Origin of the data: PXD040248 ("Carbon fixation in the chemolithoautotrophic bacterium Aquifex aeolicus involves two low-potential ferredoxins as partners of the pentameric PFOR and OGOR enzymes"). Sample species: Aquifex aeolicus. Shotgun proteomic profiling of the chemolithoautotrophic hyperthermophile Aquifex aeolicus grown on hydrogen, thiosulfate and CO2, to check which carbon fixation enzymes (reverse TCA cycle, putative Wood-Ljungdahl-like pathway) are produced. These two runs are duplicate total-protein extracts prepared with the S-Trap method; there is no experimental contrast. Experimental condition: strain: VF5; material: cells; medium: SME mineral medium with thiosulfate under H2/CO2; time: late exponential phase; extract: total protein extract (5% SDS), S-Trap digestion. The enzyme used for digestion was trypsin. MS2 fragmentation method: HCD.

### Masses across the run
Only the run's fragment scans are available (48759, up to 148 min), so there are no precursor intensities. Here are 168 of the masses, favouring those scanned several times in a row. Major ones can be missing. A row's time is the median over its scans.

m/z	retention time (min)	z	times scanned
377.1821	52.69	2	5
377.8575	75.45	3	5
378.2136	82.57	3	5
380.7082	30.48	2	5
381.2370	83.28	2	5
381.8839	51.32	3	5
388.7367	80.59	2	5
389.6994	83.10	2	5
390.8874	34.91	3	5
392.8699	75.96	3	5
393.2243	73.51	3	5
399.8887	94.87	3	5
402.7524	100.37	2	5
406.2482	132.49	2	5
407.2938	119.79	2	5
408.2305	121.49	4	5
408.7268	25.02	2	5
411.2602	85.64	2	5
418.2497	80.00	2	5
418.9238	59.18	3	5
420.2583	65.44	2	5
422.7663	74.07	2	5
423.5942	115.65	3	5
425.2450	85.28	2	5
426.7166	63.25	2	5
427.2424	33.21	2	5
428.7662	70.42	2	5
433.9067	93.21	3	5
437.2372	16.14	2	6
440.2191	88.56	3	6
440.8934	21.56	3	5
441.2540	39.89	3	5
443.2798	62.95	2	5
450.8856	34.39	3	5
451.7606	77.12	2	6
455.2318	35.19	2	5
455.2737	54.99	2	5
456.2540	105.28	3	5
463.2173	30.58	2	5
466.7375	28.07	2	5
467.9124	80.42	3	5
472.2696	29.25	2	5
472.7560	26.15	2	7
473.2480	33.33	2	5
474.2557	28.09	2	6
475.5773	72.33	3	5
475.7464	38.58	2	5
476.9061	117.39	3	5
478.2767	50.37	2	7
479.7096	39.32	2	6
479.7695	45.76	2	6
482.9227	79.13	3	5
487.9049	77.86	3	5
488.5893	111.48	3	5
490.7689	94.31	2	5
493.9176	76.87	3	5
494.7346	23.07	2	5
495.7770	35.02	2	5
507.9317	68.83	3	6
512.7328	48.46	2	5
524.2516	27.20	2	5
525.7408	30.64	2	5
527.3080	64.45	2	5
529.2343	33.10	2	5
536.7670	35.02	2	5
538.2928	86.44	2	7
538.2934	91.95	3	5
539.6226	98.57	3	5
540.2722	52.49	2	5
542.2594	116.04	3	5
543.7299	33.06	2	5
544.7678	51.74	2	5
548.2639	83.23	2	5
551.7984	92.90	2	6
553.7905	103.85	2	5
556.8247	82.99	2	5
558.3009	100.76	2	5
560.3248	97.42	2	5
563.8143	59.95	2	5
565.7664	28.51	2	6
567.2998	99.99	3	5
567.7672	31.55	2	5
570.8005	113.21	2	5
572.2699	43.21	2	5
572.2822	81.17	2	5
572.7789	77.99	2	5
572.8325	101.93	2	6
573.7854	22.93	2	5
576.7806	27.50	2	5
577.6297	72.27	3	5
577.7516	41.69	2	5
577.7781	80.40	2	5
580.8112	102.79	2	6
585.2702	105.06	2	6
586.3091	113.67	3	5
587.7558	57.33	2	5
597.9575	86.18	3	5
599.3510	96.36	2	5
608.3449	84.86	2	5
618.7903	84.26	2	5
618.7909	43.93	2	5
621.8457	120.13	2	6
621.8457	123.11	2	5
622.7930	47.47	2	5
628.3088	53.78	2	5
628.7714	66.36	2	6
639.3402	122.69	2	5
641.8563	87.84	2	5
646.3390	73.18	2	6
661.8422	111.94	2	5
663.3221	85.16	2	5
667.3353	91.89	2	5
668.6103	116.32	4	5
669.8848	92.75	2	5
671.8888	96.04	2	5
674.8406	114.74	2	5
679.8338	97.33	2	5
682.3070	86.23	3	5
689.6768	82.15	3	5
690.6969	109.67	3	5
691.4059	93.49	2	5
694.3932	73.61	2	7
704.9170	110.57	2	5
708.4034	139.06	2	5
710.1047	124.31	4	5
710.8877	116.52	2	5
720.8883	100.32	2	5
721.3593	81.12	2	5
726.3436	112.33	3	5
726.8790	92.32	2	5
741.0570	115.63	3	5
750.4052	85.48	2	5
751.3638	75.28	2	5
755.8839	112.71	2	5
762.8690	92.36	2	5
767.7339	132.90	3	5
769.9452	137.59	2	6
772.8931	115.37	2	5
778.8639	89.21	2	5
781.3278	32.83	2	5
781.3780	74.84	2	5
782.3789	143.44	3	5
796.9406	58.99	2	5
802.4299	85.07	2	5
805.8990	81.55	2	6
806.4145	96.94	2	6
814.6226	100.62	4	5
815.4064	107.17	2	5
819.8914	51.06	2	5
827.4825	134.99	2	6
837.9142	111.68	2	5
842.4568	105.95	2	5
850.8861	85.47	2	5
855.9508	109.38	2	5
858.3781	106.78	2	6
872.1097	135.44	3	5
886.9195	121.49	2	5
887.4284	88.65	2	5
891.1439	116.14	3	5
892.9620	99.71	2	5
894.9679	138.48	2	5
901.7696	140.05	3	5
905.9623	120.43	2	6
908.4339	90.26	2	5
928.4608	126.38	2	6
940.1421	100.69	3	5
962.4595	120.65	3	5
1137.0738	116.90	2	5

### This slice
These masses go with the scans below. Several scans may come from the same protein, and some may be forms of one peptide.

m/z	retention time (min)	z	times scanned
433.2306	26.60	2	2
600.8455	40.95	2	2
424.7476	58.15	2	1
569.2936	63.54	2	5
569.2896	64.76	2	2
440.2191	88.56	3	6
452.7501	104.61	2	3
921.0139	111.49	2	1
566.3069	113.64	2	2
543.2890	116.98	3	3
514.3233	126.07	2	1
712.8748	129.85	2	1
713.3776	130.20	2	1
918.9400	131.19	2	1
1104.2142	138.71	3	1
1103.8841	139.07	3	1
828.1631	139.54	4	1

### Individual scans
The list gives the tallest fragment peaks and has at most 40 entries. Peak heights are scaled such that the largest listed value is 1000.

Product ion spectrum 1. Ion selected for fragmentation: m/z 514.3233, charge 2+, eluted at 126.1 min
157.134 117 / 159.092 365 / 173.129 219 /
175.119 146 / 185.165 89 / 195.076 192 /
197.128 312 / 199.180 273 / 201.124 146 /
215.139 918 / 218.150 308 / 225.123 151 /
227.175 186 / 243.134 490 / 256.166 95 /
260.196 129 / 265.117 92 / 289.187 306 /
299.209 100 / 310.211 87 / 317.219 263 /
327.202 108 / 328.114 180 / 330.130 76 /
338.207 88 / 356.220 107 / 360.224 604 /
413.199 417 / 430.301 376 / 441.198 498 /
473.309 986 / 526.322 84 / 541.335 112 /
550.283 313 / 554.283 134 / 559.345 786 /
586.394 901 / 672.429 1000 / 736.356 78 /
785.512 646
Candidate peptides:
#1 ELIIELGLK	0.99
Ion assignments:
internal LI-CO: 199.180
a2+: 215.139
b2-H2O+: 225.123
internal LI: 227.175
b2+: 243.134
y2+: 260.196
y3-H2O+: 299.209
y3+: 317.219
b3-H2O+: 338.207
b3+: 356.220
y4+: 430.301
y5-H2O+: 541.335
y5+: 559.345
y6+: 672.429
y7+: 785.512

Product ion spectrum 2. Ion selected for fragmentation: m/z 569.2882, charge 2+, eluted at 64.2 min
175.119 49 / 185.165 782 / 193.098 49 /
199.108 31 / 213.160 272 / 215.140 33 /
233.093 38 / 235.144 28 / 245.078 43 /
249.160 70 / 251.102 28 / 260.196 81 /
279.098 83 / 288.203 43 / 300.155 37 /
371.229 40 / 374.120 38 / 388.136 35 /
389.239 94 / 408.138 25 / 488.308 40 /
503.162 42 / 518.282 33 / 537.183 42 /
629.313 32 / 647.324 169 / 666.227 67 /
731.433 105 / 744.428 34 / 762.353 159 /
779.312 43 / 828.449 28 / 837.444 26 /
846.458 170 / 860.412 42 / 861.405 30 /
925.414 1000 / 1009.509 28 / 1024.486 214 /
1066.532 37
Candidate peptides:
#1 IVYDEEELK	0.99
Ion assignments:
a2+: 185.165
b2+: 213.160
internal DE: 245.078
internal YD-CO: 251.102
y2+: 260.196
internal YD: 279.098
y3-H2O+: 371.229
internal DEE: 374.120
internal EEE: 388.136
y3+: 389.239
internal YDE: 408.138
internal DEEE: 503.162
y4+: 518.282
internal YDEE: 537.183
y5-H2O+: 629.313
y5+: 647.324
y6+: 762.353
y7+: 925.414
y8+: 1024.486

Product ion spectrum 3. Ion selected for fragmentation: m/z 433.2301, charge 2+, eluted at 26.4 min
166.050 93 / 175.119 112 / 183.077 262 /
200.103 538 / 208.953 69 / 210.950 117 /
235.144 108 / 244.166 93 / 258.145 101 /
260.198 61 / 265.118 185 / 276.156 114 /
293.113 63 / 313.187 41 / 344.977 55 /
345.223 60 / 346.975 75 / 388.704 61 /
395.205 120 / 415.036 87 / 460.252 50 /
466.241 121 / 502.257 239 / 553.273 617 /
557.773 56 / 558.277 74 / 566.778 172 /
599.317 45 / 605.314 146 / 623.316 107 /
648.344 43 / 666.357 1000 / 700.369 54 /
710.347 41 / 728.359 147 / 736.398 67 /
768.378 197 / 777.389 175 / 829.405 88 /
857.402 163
Candidate peptides:
#1 AQLSAGYR	0.99
Ion assignments:
y1+: 175.119
b2-NH3+: 183.077
b2+: 200.103
b3+: 313.187
y7-H2O++: 388.704
y3+: 395.205
y4+: 466.241
y5+: 553.273
y6-H2O+: 648.344
y6+: 666.357
y7-NH3+: 777.389

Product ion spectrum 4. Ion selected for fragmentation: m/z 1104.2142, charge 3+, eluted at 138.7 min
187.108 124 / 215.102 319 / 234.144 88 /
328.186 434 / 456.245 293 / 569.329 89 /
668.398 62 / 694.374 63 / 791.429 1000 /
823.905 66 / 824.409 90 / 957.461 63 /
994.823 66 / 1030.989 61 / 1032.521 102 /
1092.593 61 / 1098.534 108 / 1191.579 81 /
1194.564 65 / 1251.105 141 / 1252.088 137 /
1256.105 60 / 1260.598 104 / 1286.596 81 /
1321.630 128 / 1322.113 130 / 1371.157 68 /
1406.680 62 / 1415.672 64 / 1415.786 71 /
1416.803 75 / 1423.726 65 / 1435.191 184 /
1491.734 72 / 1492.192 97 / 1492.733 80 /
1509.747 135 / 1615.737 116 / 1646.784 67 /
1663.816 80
Candidate peptides:
#1 DVLIGAVMEHIEEAGVHSGDSATSIPPYSLSK via the M+1 peak	0.90
Ion assignments:
a2+: 187.108
b2+: 215.102
y2+: 234.144
b3+: 328.186
b6+: 569.329
b7+: 668.398
y6+: 694.374
y7+: 791.429
y16++: 823.905
y16++ iso1: 824.409
y29+++: 994.823
y30+++: 1032.521
y10+: 1092.593
y23++: 1191.579
b24-H2O++: 1194.564
b25-H2O++: 1251.105
y24++: 1256.105
y25++: 1321.630
y26++: 1371.157
y27++: 1406.680
y28++: 1435.191
y29++: 1491.734
y15-NH3+: 1492.733
y15+: 1509.747
y16+: 1646.784
b16+: 1663.816

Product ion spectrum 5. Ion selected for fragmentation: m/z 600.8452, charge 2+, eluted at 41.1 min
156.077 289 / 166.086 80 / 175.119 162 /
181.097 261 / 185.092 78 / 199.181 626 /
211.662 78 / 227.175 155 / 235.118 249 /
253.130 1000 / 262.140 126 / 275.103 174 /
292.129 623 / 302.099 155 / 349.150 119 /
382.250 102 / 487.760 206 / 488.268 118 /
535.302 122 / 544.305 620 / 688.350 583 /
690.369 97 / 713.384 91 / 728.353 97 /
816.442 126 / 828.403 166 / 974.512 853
Candidate peptides:
#1 ILGTKPESIDK	0.99
Ion assignments:
a2+: 199.181
b2+: 227.175
y2+: 262.140
y9++: 487.760
y10-H2O++: 535.302
y10++: 544.305
y6+: 688.350
y7+: 816.442
y9+: 974.512

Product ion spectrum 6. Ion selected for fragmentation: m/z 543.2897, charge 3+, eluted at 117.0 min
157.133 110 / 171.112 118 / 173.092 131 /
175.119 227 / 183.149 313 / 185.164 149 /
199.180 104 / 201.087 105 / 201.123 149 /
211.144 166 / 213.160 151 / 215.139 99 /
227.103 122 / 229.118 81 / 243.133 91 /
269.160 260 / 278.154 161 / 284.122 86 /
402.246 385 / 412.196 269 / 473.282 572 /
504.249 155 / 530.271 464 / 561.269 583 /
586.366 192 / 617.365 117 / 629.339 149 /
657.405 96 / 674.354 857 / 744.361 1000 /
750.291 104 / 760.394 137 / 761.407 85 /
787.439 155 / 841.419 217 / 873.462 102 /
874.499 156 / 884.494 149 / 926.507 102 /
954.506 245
Candidate peptides:
#1 RFPEVDPILGPEMK	0.99
Ion assignments:
internal LG: 171.112
internal PI-CO: 183.149
internal EV-CO: 201.123
internal PI: 211.144
internal PE: 227.103
internal EV: 229.118
y2+: 278.154
internal GPE: 284.122
y4+: 504.249
b4+: 530.271
y5+: 561.269
b5+: 629.339
y6+: 674.354
b6+: 744.361
y7+: 787.439
b7+: 841.419
y8+: 884.494
a8+: 926.507
b8+: 954.506
Probably co-isolated: AEEEYGAMSAIAGAVR (3+, m/z 542.26): y1+ 175.119, b2+ 201.087, y4+ 402.246, y5+ 473.282, y6+ 586.366, y7+ 657.405, b7+ 750.291

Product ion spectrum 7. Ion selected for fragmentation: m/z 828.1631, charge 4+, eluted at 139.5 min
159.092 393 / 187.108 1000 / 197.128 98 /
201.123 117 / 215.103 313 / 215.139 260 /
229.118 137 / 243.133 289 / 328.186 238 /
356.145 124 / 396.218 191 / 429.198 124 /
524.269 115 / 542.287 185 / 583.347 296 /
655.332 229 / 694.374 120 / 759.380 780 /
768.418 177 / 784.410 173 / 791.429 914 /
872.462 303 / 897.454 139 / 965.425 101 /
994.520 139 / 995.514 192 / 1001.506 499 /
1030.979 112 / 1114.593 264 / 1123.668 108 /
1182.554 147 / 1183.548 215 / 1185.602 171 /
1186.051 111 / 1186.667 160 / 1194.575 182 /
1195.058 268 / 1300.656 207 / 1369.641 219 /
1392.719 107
Candidate peptides:
#1 DVLIGAVMEHIEEAGVHSGDSATSIPPYSLSK	0.60
Ion assignments:
a2+: 187.108
b2+: 215.103
b3+: 328.186
y7++: 396.218
b10-H2O++: 524.269
y6+: 694.374
y7+: 791.429
Probably co-isolated: EILDALEIPNEIMR (2+, m/z 828.44): b2+ 243.133, y6+ 759.380, b7+ 784.410, y7+ 872.462, y8+ 1001.506, y9+ 1114.593, y11+ 1300.656

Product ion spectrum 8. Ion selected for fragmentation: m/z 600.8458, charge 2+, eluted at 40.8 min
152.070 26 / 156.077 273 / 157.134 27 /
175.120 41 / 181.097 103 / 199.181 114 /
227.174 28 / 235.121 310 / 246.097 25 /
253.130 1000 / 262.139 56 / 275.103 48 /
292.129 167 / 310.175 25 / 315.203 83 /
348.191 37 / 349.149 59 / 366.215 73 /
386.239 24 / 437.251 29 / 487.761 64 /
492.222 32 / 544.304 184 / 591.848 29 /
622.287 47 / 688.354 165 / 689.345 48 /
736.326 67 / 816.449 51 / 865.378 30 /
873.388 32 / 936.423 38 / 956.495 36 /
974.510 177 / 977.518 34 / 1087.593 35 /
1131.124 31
The same precursor as scan 5 and at about the same time. Recurring here: scan 5's b2+, y2+, y6+, y7+, y9+, y9++ and y10++.
Candidate peptides:
#1 ILGTKPESIDK	0.99
Ion assignments:
a2+: 199.181
b2+: 227.174
y2+: 262.139
y9++: 487.761
y10++: 544.304
precursor-H2O++: 591.848
y6+: 688.354
y7+: 816.449
y9-H2O+: 956.495
y9+: 974.510
y10+: 1087.593

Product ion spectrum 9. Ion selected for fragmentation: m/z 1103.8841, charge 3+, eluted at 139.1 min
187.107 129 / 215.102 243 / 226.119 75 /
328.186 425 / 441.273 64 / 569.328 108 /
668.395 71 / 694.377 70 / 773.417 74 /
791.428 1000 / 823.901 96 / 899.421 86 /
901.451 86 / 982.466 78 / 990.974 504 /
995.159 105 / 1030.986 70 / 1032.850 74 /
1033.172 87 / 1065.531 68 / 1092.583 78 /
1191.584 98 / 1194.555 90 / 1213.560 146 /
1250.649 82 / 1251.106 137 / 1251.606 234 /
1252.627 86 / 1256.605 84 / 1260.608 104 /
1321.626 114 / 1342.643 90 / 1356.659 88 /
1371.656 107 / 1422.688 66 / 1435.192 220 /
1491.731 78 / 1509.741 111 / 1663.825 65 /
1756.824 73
Candidate peptides:
#1 DVLIGAVMEHIEEAGVHSGDSATSIPPYSLSK	0.90
Ion assignments:
a2+: 187.107
b2+: 215.102
b3+: 328.186
b4+: 441.273
b6+: 569.328
b7+: 668.395
y6+: 694.377
y7-H2O+: 773.417
y7+: 791.428
y16++: 823.901
b10+: 1065.531
y10+: 1092.583
y23++: 1191.584
b24-H2O++: 1194.555
y12+: 1250.649
b25-H2O++: 1251.106
b25-H2O++ iso1: 1251.606
y25++: 1321.626
y14+: 1422.688
y28++: 1435.192
y29++: 1491.731
y15+: 1509.741
b16+: 1663.825

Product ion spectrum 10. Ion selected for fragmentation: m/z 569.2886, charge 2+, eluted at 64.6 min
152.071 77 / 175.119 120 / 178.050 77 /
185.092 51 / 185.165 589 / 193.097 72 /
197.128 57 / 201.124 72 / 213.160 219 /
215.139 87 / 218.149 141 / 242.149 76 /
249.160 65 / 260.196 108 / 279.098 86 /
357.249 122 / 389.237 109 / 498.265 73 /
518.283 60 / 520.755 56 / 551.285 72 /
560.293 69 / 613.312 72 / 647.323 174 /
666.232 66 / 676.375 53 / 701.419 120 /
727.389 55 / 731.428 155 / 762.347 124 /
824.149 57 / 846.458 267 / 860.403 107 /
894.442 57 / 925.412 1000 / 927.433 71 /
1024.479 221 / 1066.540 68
Same precursor as scan 2 and at about the same time. The peaks in common include that scan's b2+, y2+, y3+, y4+, y5+, y6+, y7+ and y8+.
Candidate peptides:
#1 IVYDEEELK	0.99
Ion assignments:
a2+: 185.165
b2+: 213.160
y2+: 260.196
internal YD: 279.098
y3+: 389.237
y4+: 518.283
y5+: 647.323
y6+: 762.347
y7+: 925.412
y8+: 1024.479

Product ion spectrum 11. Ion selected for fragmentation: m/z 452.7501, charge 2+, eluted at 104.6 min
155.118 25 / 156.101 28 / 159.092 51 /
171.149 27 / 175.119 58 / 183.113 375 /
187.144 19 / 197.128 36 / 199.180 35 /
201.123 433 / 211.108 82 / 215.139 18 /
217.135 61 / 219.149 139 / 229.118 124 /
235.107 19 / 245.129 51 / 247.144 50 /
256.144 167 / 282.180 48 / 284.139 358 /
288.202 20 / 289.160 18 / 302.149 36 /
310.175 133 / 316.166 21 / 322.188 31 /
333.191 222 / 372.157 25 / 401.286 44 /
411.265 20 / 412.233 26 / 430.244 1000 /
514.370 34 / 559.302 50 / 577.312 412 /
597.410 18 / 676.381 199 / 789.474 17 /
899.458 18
Candidate peptides:
#1 EVVFPWK	0.99
Ion assignments:
Imm-W: 159.092
a2+: 201.123
b2-H2O+: 211.108
internal FP-CO: 217.135
internal VF-CO: 219.149
b2+: 229.118
internal FP: 245.129
internal VF: 247.144
internal PW-CO: 256.144
internal PW: 284.139
y4++: 289.160
b3-H2O+: 310.175
y2-NH3+: 316.166
y2+: 333.191
y3-H2O+: 412.233
y3+: 430.244
y4-H2O+: 559.302
y4+: 577.312
y5+: 676.381

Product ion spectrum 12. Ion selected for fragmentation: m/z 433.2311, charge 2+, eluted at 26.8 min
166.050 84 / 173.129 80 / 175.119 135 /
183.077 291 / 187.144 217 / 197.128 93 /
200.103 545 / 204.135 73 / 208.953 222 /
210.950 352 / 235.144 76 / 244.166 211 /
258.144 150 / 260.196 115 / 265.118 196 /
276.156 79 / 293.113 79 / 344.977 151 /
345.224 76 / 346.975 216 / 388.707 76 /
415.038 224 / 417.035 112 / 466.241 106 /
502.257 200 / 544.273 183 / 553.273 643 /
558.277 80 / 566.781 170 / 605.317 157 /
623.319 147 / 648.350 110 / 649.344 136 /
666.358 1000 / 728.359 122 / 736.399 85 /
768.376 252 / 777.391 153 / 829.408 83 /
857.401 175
Same precursor as scan 3 and at about the same time. Recurring here: scan 3's b2+, y1+, y4+, y5+ and y6+.
Candidate peptides:
#1 AQLSAGYR	0.99
Ion assignments:
y1+: 175.119
b2-NH3+: 183.077
b2+: 200.103
y7-H2O++: 388.707
y4+: 466.241
y5+: 553.273
y6-H2O+: 648.350
y6+: 666.358
y7-NH3+: 777.391

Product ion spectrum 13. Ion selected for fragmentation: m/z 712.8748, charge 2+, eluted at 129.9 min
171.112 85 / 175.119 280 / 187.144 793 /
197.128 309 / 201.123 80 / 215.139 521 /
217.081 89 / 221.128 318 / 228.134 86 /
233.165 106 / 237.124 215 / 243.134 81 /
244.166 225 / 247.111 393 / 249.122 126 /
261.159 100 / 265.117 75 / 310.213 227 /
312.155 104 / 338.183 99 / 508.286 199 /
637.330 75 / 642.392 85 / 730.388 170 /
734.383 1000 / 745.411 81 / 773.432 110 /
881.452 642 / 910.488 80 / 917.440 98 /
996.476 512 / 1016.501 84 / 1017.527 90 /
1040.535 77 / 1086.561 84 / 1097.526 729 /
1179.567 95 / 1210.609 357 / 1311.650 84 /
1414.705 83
Candidate peptides:
#1 LTLTDFPEGIYR	0.99
Ion assignments:
internal GI: 171.112
y1+: 175.119
a2+: 187.144
b2-H2O+: 197.128
b2+: 215.139
internal TD: 217.081
b3-H2O+: 310.213
y2+: 338.183
y4+: 508.286
y5+: 637.330
y6+: 734.383
y7+: 881.452
y8+: 996.476
y9+: 1097.526
y10+: 1210.609
y11+: 1311.650

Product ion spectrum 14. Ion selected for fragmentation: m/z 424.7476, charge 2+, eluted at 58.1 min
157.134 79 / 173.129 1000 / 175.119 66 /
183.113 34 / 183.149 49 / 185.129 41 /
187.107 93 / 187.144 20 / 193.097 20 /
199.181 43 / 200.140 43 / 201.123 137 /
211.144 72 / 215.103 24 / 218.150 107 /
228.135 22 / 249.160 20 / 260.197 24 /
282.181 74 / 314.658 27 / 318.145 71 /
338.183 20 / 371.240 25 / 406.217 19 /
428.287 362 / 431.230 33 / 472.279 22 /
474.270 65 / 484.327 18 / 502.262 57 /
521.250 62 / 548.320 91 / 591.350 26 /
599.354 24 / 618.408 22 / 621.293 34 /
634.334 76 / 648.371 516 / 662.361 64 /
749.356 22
Candidate peptides:
#1 SIGYPLAK	0.99
Ion assignments:
internal LA-CO: 157.134
a2+: 173.129
b2-H2O+: 183.113
internal PL-CO: 183.149
internal LA: 185.129
y2-H2O+: 200.140
b2+: 201.123
internal PL: 211.144
y2+: 218.150
internal PLA: 282.181
internal GYP: 318.145
y4+: 428.287
internal IGYP: 431.230
y5+: 591.350
y6+: 648.371

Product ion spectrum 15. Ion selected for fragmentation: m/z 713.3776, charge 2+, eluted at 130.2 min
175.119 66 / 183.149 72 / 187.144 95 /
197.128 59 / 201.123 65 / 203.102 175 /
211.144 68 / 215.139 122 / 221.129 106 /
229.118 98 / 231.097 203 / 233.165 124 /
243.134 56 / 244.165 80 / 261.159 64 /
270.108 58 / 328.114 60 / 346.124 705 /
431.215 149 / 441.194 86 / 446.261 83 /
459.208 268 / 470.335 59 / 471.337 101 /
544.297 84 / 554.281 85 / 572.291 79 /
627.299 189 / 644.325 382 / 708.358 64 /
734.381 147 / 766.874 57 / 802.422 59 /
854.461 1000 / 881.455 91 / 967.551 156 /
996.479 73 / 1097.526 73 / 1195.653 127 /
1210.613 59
Candidate peptides:
#1 LTLTDFPEGIYR via the M+1 peak	0.99
Ion assignments:
y1+: 175.119
a2+: 187.144
b2-H2O+: 197.128
b2+: 215.139
b5+: 544.297
y6+: 734.381
y7+: 881.455
y8+: 996.479
y9+: 1097.526
y10+: 1210.613

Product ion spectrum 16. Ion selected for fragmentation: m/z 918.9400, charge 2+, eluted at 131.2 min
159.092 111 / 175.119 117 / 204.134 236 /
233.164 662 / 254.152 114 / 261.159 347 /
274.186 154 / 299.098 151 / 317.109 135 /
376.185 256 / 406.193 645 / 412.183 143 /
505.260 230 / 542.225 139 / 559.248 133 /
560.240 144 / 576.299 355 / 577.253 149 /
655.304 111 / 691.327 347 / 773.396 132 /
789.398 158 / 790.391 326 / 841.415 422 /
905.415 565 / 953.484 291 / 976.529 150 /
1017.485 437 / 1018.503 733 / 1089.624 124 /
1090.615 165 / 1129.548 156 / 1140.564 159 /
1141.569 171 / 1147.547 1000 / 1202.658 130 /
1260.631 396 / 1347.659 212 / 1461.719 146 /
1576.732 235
Candidate peptides:
#1 FLDNSIELDVDAVSDGK	0.90
Ion assignments:
y2+: 204.134
a2+: 233.164
b2+: 261.159
internal DNS-H2O: 299.098
internal DNS: 317.109
b3+: 376.185
y4+: 406.193
y5+: 505.260
b5-H2O+: 559.248
b5-NH3+: 560.240
y6+: 576.299
y7+: 691.327
y8+: 790.391
y9+: 905.415
y10+: 1018.503
b10-NH3+: 1129.548
y11+: 1147.547
y12+: 1260.631
y13+: 1347.659
y14+: 1461.719
y15+: 1576.732

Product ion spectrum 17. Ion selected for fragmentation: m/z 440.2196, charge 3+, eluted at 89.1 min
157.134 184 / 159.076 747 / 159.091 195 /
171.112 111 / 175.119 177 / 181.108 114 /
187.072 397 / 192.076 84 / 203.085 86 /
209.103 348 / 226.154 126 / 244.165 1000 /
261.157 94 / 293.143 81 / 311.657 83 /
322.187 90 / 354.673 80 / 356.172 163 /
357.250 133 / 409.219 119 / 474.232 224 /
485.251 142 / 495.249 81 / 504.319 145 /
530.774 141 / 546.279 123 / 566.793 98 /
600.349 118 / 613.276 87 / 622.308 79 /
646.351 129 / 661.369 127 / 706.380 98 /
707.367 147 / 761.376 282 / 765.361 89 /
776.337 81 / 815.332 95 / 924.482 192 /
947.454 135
Candidate peptides:
#1 GEAHFASDFLPK	0.99
Ion assignments:
a2+: 159.076
internal AH-CO: 181.108
b2+: 187.072
internal AH: 209.103
y2-H2O+: 226.154
y2+: 244.165
internal AHF: 356.172
y3+: 357.250
y4+: 504.319
y10++: 566.793
b6+: 613.276
y11-H2O++: 622.308
y6+: 706.380
b8+: 815.332
y8+: 924.482

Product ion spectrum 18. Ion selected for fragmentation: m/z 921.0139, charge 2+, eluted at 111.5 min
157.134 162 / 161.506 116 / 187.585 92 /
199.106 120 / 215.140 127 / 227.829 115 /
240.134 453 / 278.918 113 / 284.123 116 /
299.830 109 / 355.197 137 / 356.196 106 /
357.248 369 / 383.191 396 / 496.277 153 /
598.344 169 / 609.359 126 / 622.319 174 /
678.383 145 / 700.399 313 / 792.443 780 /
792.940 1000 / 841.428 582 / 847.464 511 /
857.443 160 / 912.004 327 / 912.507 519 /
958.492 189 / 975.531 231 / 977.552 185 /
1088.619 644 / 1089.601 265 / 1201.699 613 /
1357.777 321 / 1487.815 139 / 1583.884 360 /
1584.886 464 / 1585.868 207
Candidate peptides:
#1 EKPEGVILQFGGQTPLK	0.99
Ion assignments:
internal TP: 199.106
b2-H2O+: 240.134
internal PEG: 284.123
b3+: 355.197
y3+: 357.248
internal PEGV: 383.191
internal PEGVI: 496.277
internal PEGVIL: 609.359
b6-H2O+: 622.319
y7+: 700.399
y15++: 792.443
y15++ iso1: 792.940
y8+: 847.464
precursor-H2O++: 912.004
precursor-NH3++: 912.507
y9-NH3+: 958.492
y9+: 975.531
y10+: 1088.619
y11+: 1201.699
y13+: 1357.777
y15+: 1583.884
y15+ iso1: 1584.886

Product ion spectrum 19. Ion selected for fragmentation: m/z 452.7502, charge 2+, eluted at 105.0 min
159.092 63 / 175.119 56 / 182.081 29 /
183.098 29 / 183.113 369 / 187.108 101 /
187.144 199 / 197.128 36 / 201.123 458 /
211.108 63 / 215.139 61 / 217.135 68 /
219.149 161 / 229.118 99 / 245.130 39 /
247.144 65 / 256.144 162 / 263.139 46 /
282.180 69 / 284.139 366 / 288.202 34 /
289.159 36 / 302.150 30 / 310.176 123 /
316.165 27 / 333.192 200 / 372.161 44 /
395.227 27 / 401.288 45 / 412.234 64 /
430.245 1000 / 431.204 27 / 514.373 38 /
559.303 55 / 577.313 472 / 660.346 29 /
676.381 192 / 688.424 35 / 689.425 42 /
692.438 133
The same precursor as scan 11 and at about the same time. The peaks in common include that scan's b2+, y2+, y3+, y4+, y4++ and y5+.
Candidate peptides:
#1 EVVFPWK	0.99
Ion assignments:
Imm-W: 159.092
a2+: 201.123
b2-H2O+: 211.108
internal FP-CO: 217.135
internal VF-CO: 219.149
b2+: 229.118
internal FP: 245.130
internal VF: 247.144
internal PW-CO: 256.144
internal PW: 284.139
y4++: 289.159
b3-H2O+: 310.176
y2-NH3+: 316.165
y2+: 333.192
y3-H2O+: 412.234
y3+: 430.245
internal FPW: 431.204
y4-H2O+: 559.303
y4+: 577.313
y5+: 676.381

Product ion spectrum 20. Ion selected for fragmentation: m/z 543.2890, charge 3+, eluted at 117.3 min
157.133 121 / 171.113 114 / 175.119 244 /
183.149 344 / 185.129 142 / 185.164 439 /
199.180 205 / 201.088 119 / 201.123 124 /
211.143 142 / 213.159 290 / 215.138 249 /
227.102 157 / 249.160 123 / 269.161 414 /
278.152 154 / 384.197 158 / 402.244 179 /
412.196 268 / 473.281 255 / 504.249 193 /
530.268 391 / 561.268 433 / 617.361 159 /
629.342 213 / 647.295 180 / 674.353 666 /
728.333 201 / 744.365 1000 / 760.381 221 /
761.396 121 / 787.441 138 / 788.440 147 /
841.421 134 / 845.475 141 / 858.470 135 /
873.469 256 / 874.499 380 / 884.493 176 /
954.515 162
The same precursor as scan 6 and at about the same time. Recurring here: that scan's b7+, b8+, y2+, y4+, y5+, y6+, y7+ and y8+.
Candidate peptides:
#1 RFPEVDPILGPEMK	0.99
Ion assignments:
y2+: 278.152
b3-NH3+: 384.197
y4+: 504.249
b4+: 530.268
y5+: 561.268
b5+: 629.342
y6+: 674.353
b6+: 744.365
y7+: 787.441
b7+: 841.421
y8+: 884.493
b8+: 954.515

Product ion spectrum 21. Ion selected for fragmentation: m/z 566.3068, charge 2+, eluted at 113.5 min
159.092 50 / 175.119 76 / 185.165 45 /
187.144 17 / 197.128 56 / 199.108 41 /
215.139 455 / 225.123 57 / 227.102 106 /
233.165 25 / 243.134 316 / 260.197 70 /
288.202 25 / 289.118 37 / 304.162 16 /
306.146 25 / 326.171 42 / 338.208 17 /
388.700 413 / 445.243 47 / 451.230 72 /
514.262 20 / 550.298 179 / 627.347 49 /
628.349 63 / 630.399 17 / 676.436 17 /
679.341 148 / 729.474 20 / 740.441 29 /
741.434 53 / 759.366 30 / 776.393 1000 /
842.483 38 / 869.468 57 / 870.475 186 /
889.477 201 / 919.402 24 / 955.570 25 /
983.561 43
Candidate peptides:
#1 EILPEVFER	0.99
Ion assignments:
y1+: 175.119
internal PE-CO: 199.108
a2+: 215.139
b2-H2O+: 225.123
internal PE: 227.102
b2+: 243.134
y2+: 304.162
internal PEV: 326.171
b3-H2O+: 338.208
y6++: 388.700
y7++: 445.243
y3+: 451.230
y4+: 550.298
y5+: 679.341
y6-NH3+: 759.366
y6+: 776.393
y7+: 889.477

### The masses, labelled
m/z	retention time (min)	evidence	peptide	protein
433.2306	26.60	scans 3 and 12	AQLSAGYR	carB2
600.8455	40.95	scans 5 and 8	ILGTKPESIDK	carB2
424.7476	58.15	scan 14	SIGYPLAK	carB2
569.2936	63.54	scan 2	IVYDEEELK	carB2
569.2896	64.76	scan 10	IVYDEEELK	carB2
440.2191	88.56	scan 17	GEAHFASDFLPK	carB2
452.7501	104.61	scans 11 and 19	EVVFPWK	carB2
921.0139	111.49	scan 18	EKPEGVILQFGGQTPLK	carB2
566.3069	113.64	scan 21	EILPEVFER	carB2
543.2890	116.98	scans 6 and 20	RFPEVDPILGPEMK	carB2
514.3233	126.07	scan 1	ELIIELGLK	carB2
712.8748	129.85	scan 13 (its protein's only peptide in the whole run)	LTLTDFPEGIYR	mgtC (rests on one peptide)
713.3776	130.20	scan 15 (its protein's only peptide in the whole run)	LTLTDFPEGIYR via the M+1 peak	mgtC (rests on one peptide)
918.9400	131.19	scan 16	FLDNSIELDVDAVSDGK	carB2
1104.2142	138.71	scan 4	DVLIGAVMEHIEEAGVHSGDSATSIPPYSLSK via the M+1 peak	carB2
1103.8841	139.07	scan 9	DVLIGAVMEHIEEAGVHSGDSATSIPPYSLSK	carB2
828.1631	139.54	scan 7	DVLIGAVMEHIEEAGVHSGDSATSIPPYSLSK (uncertain)	carB2, if the peptide is right

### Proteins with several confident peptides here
- Scans 1, 2, 3, 4, 5, 6, 8, 9, 10, 11, 12, 14, 16, 17, 18, 19, 20 and 21: 12 peptides of Carbamoyl phosphate synthase large chain, C-terminal section (carB2, O67233). These scans cover residues 76-92, 104-114, 123-131, 170-178, 198-246, 299-306, 319-327, 331-342, 351-371 and 390-397 of its 537 residues. Scan 7 may belong here too.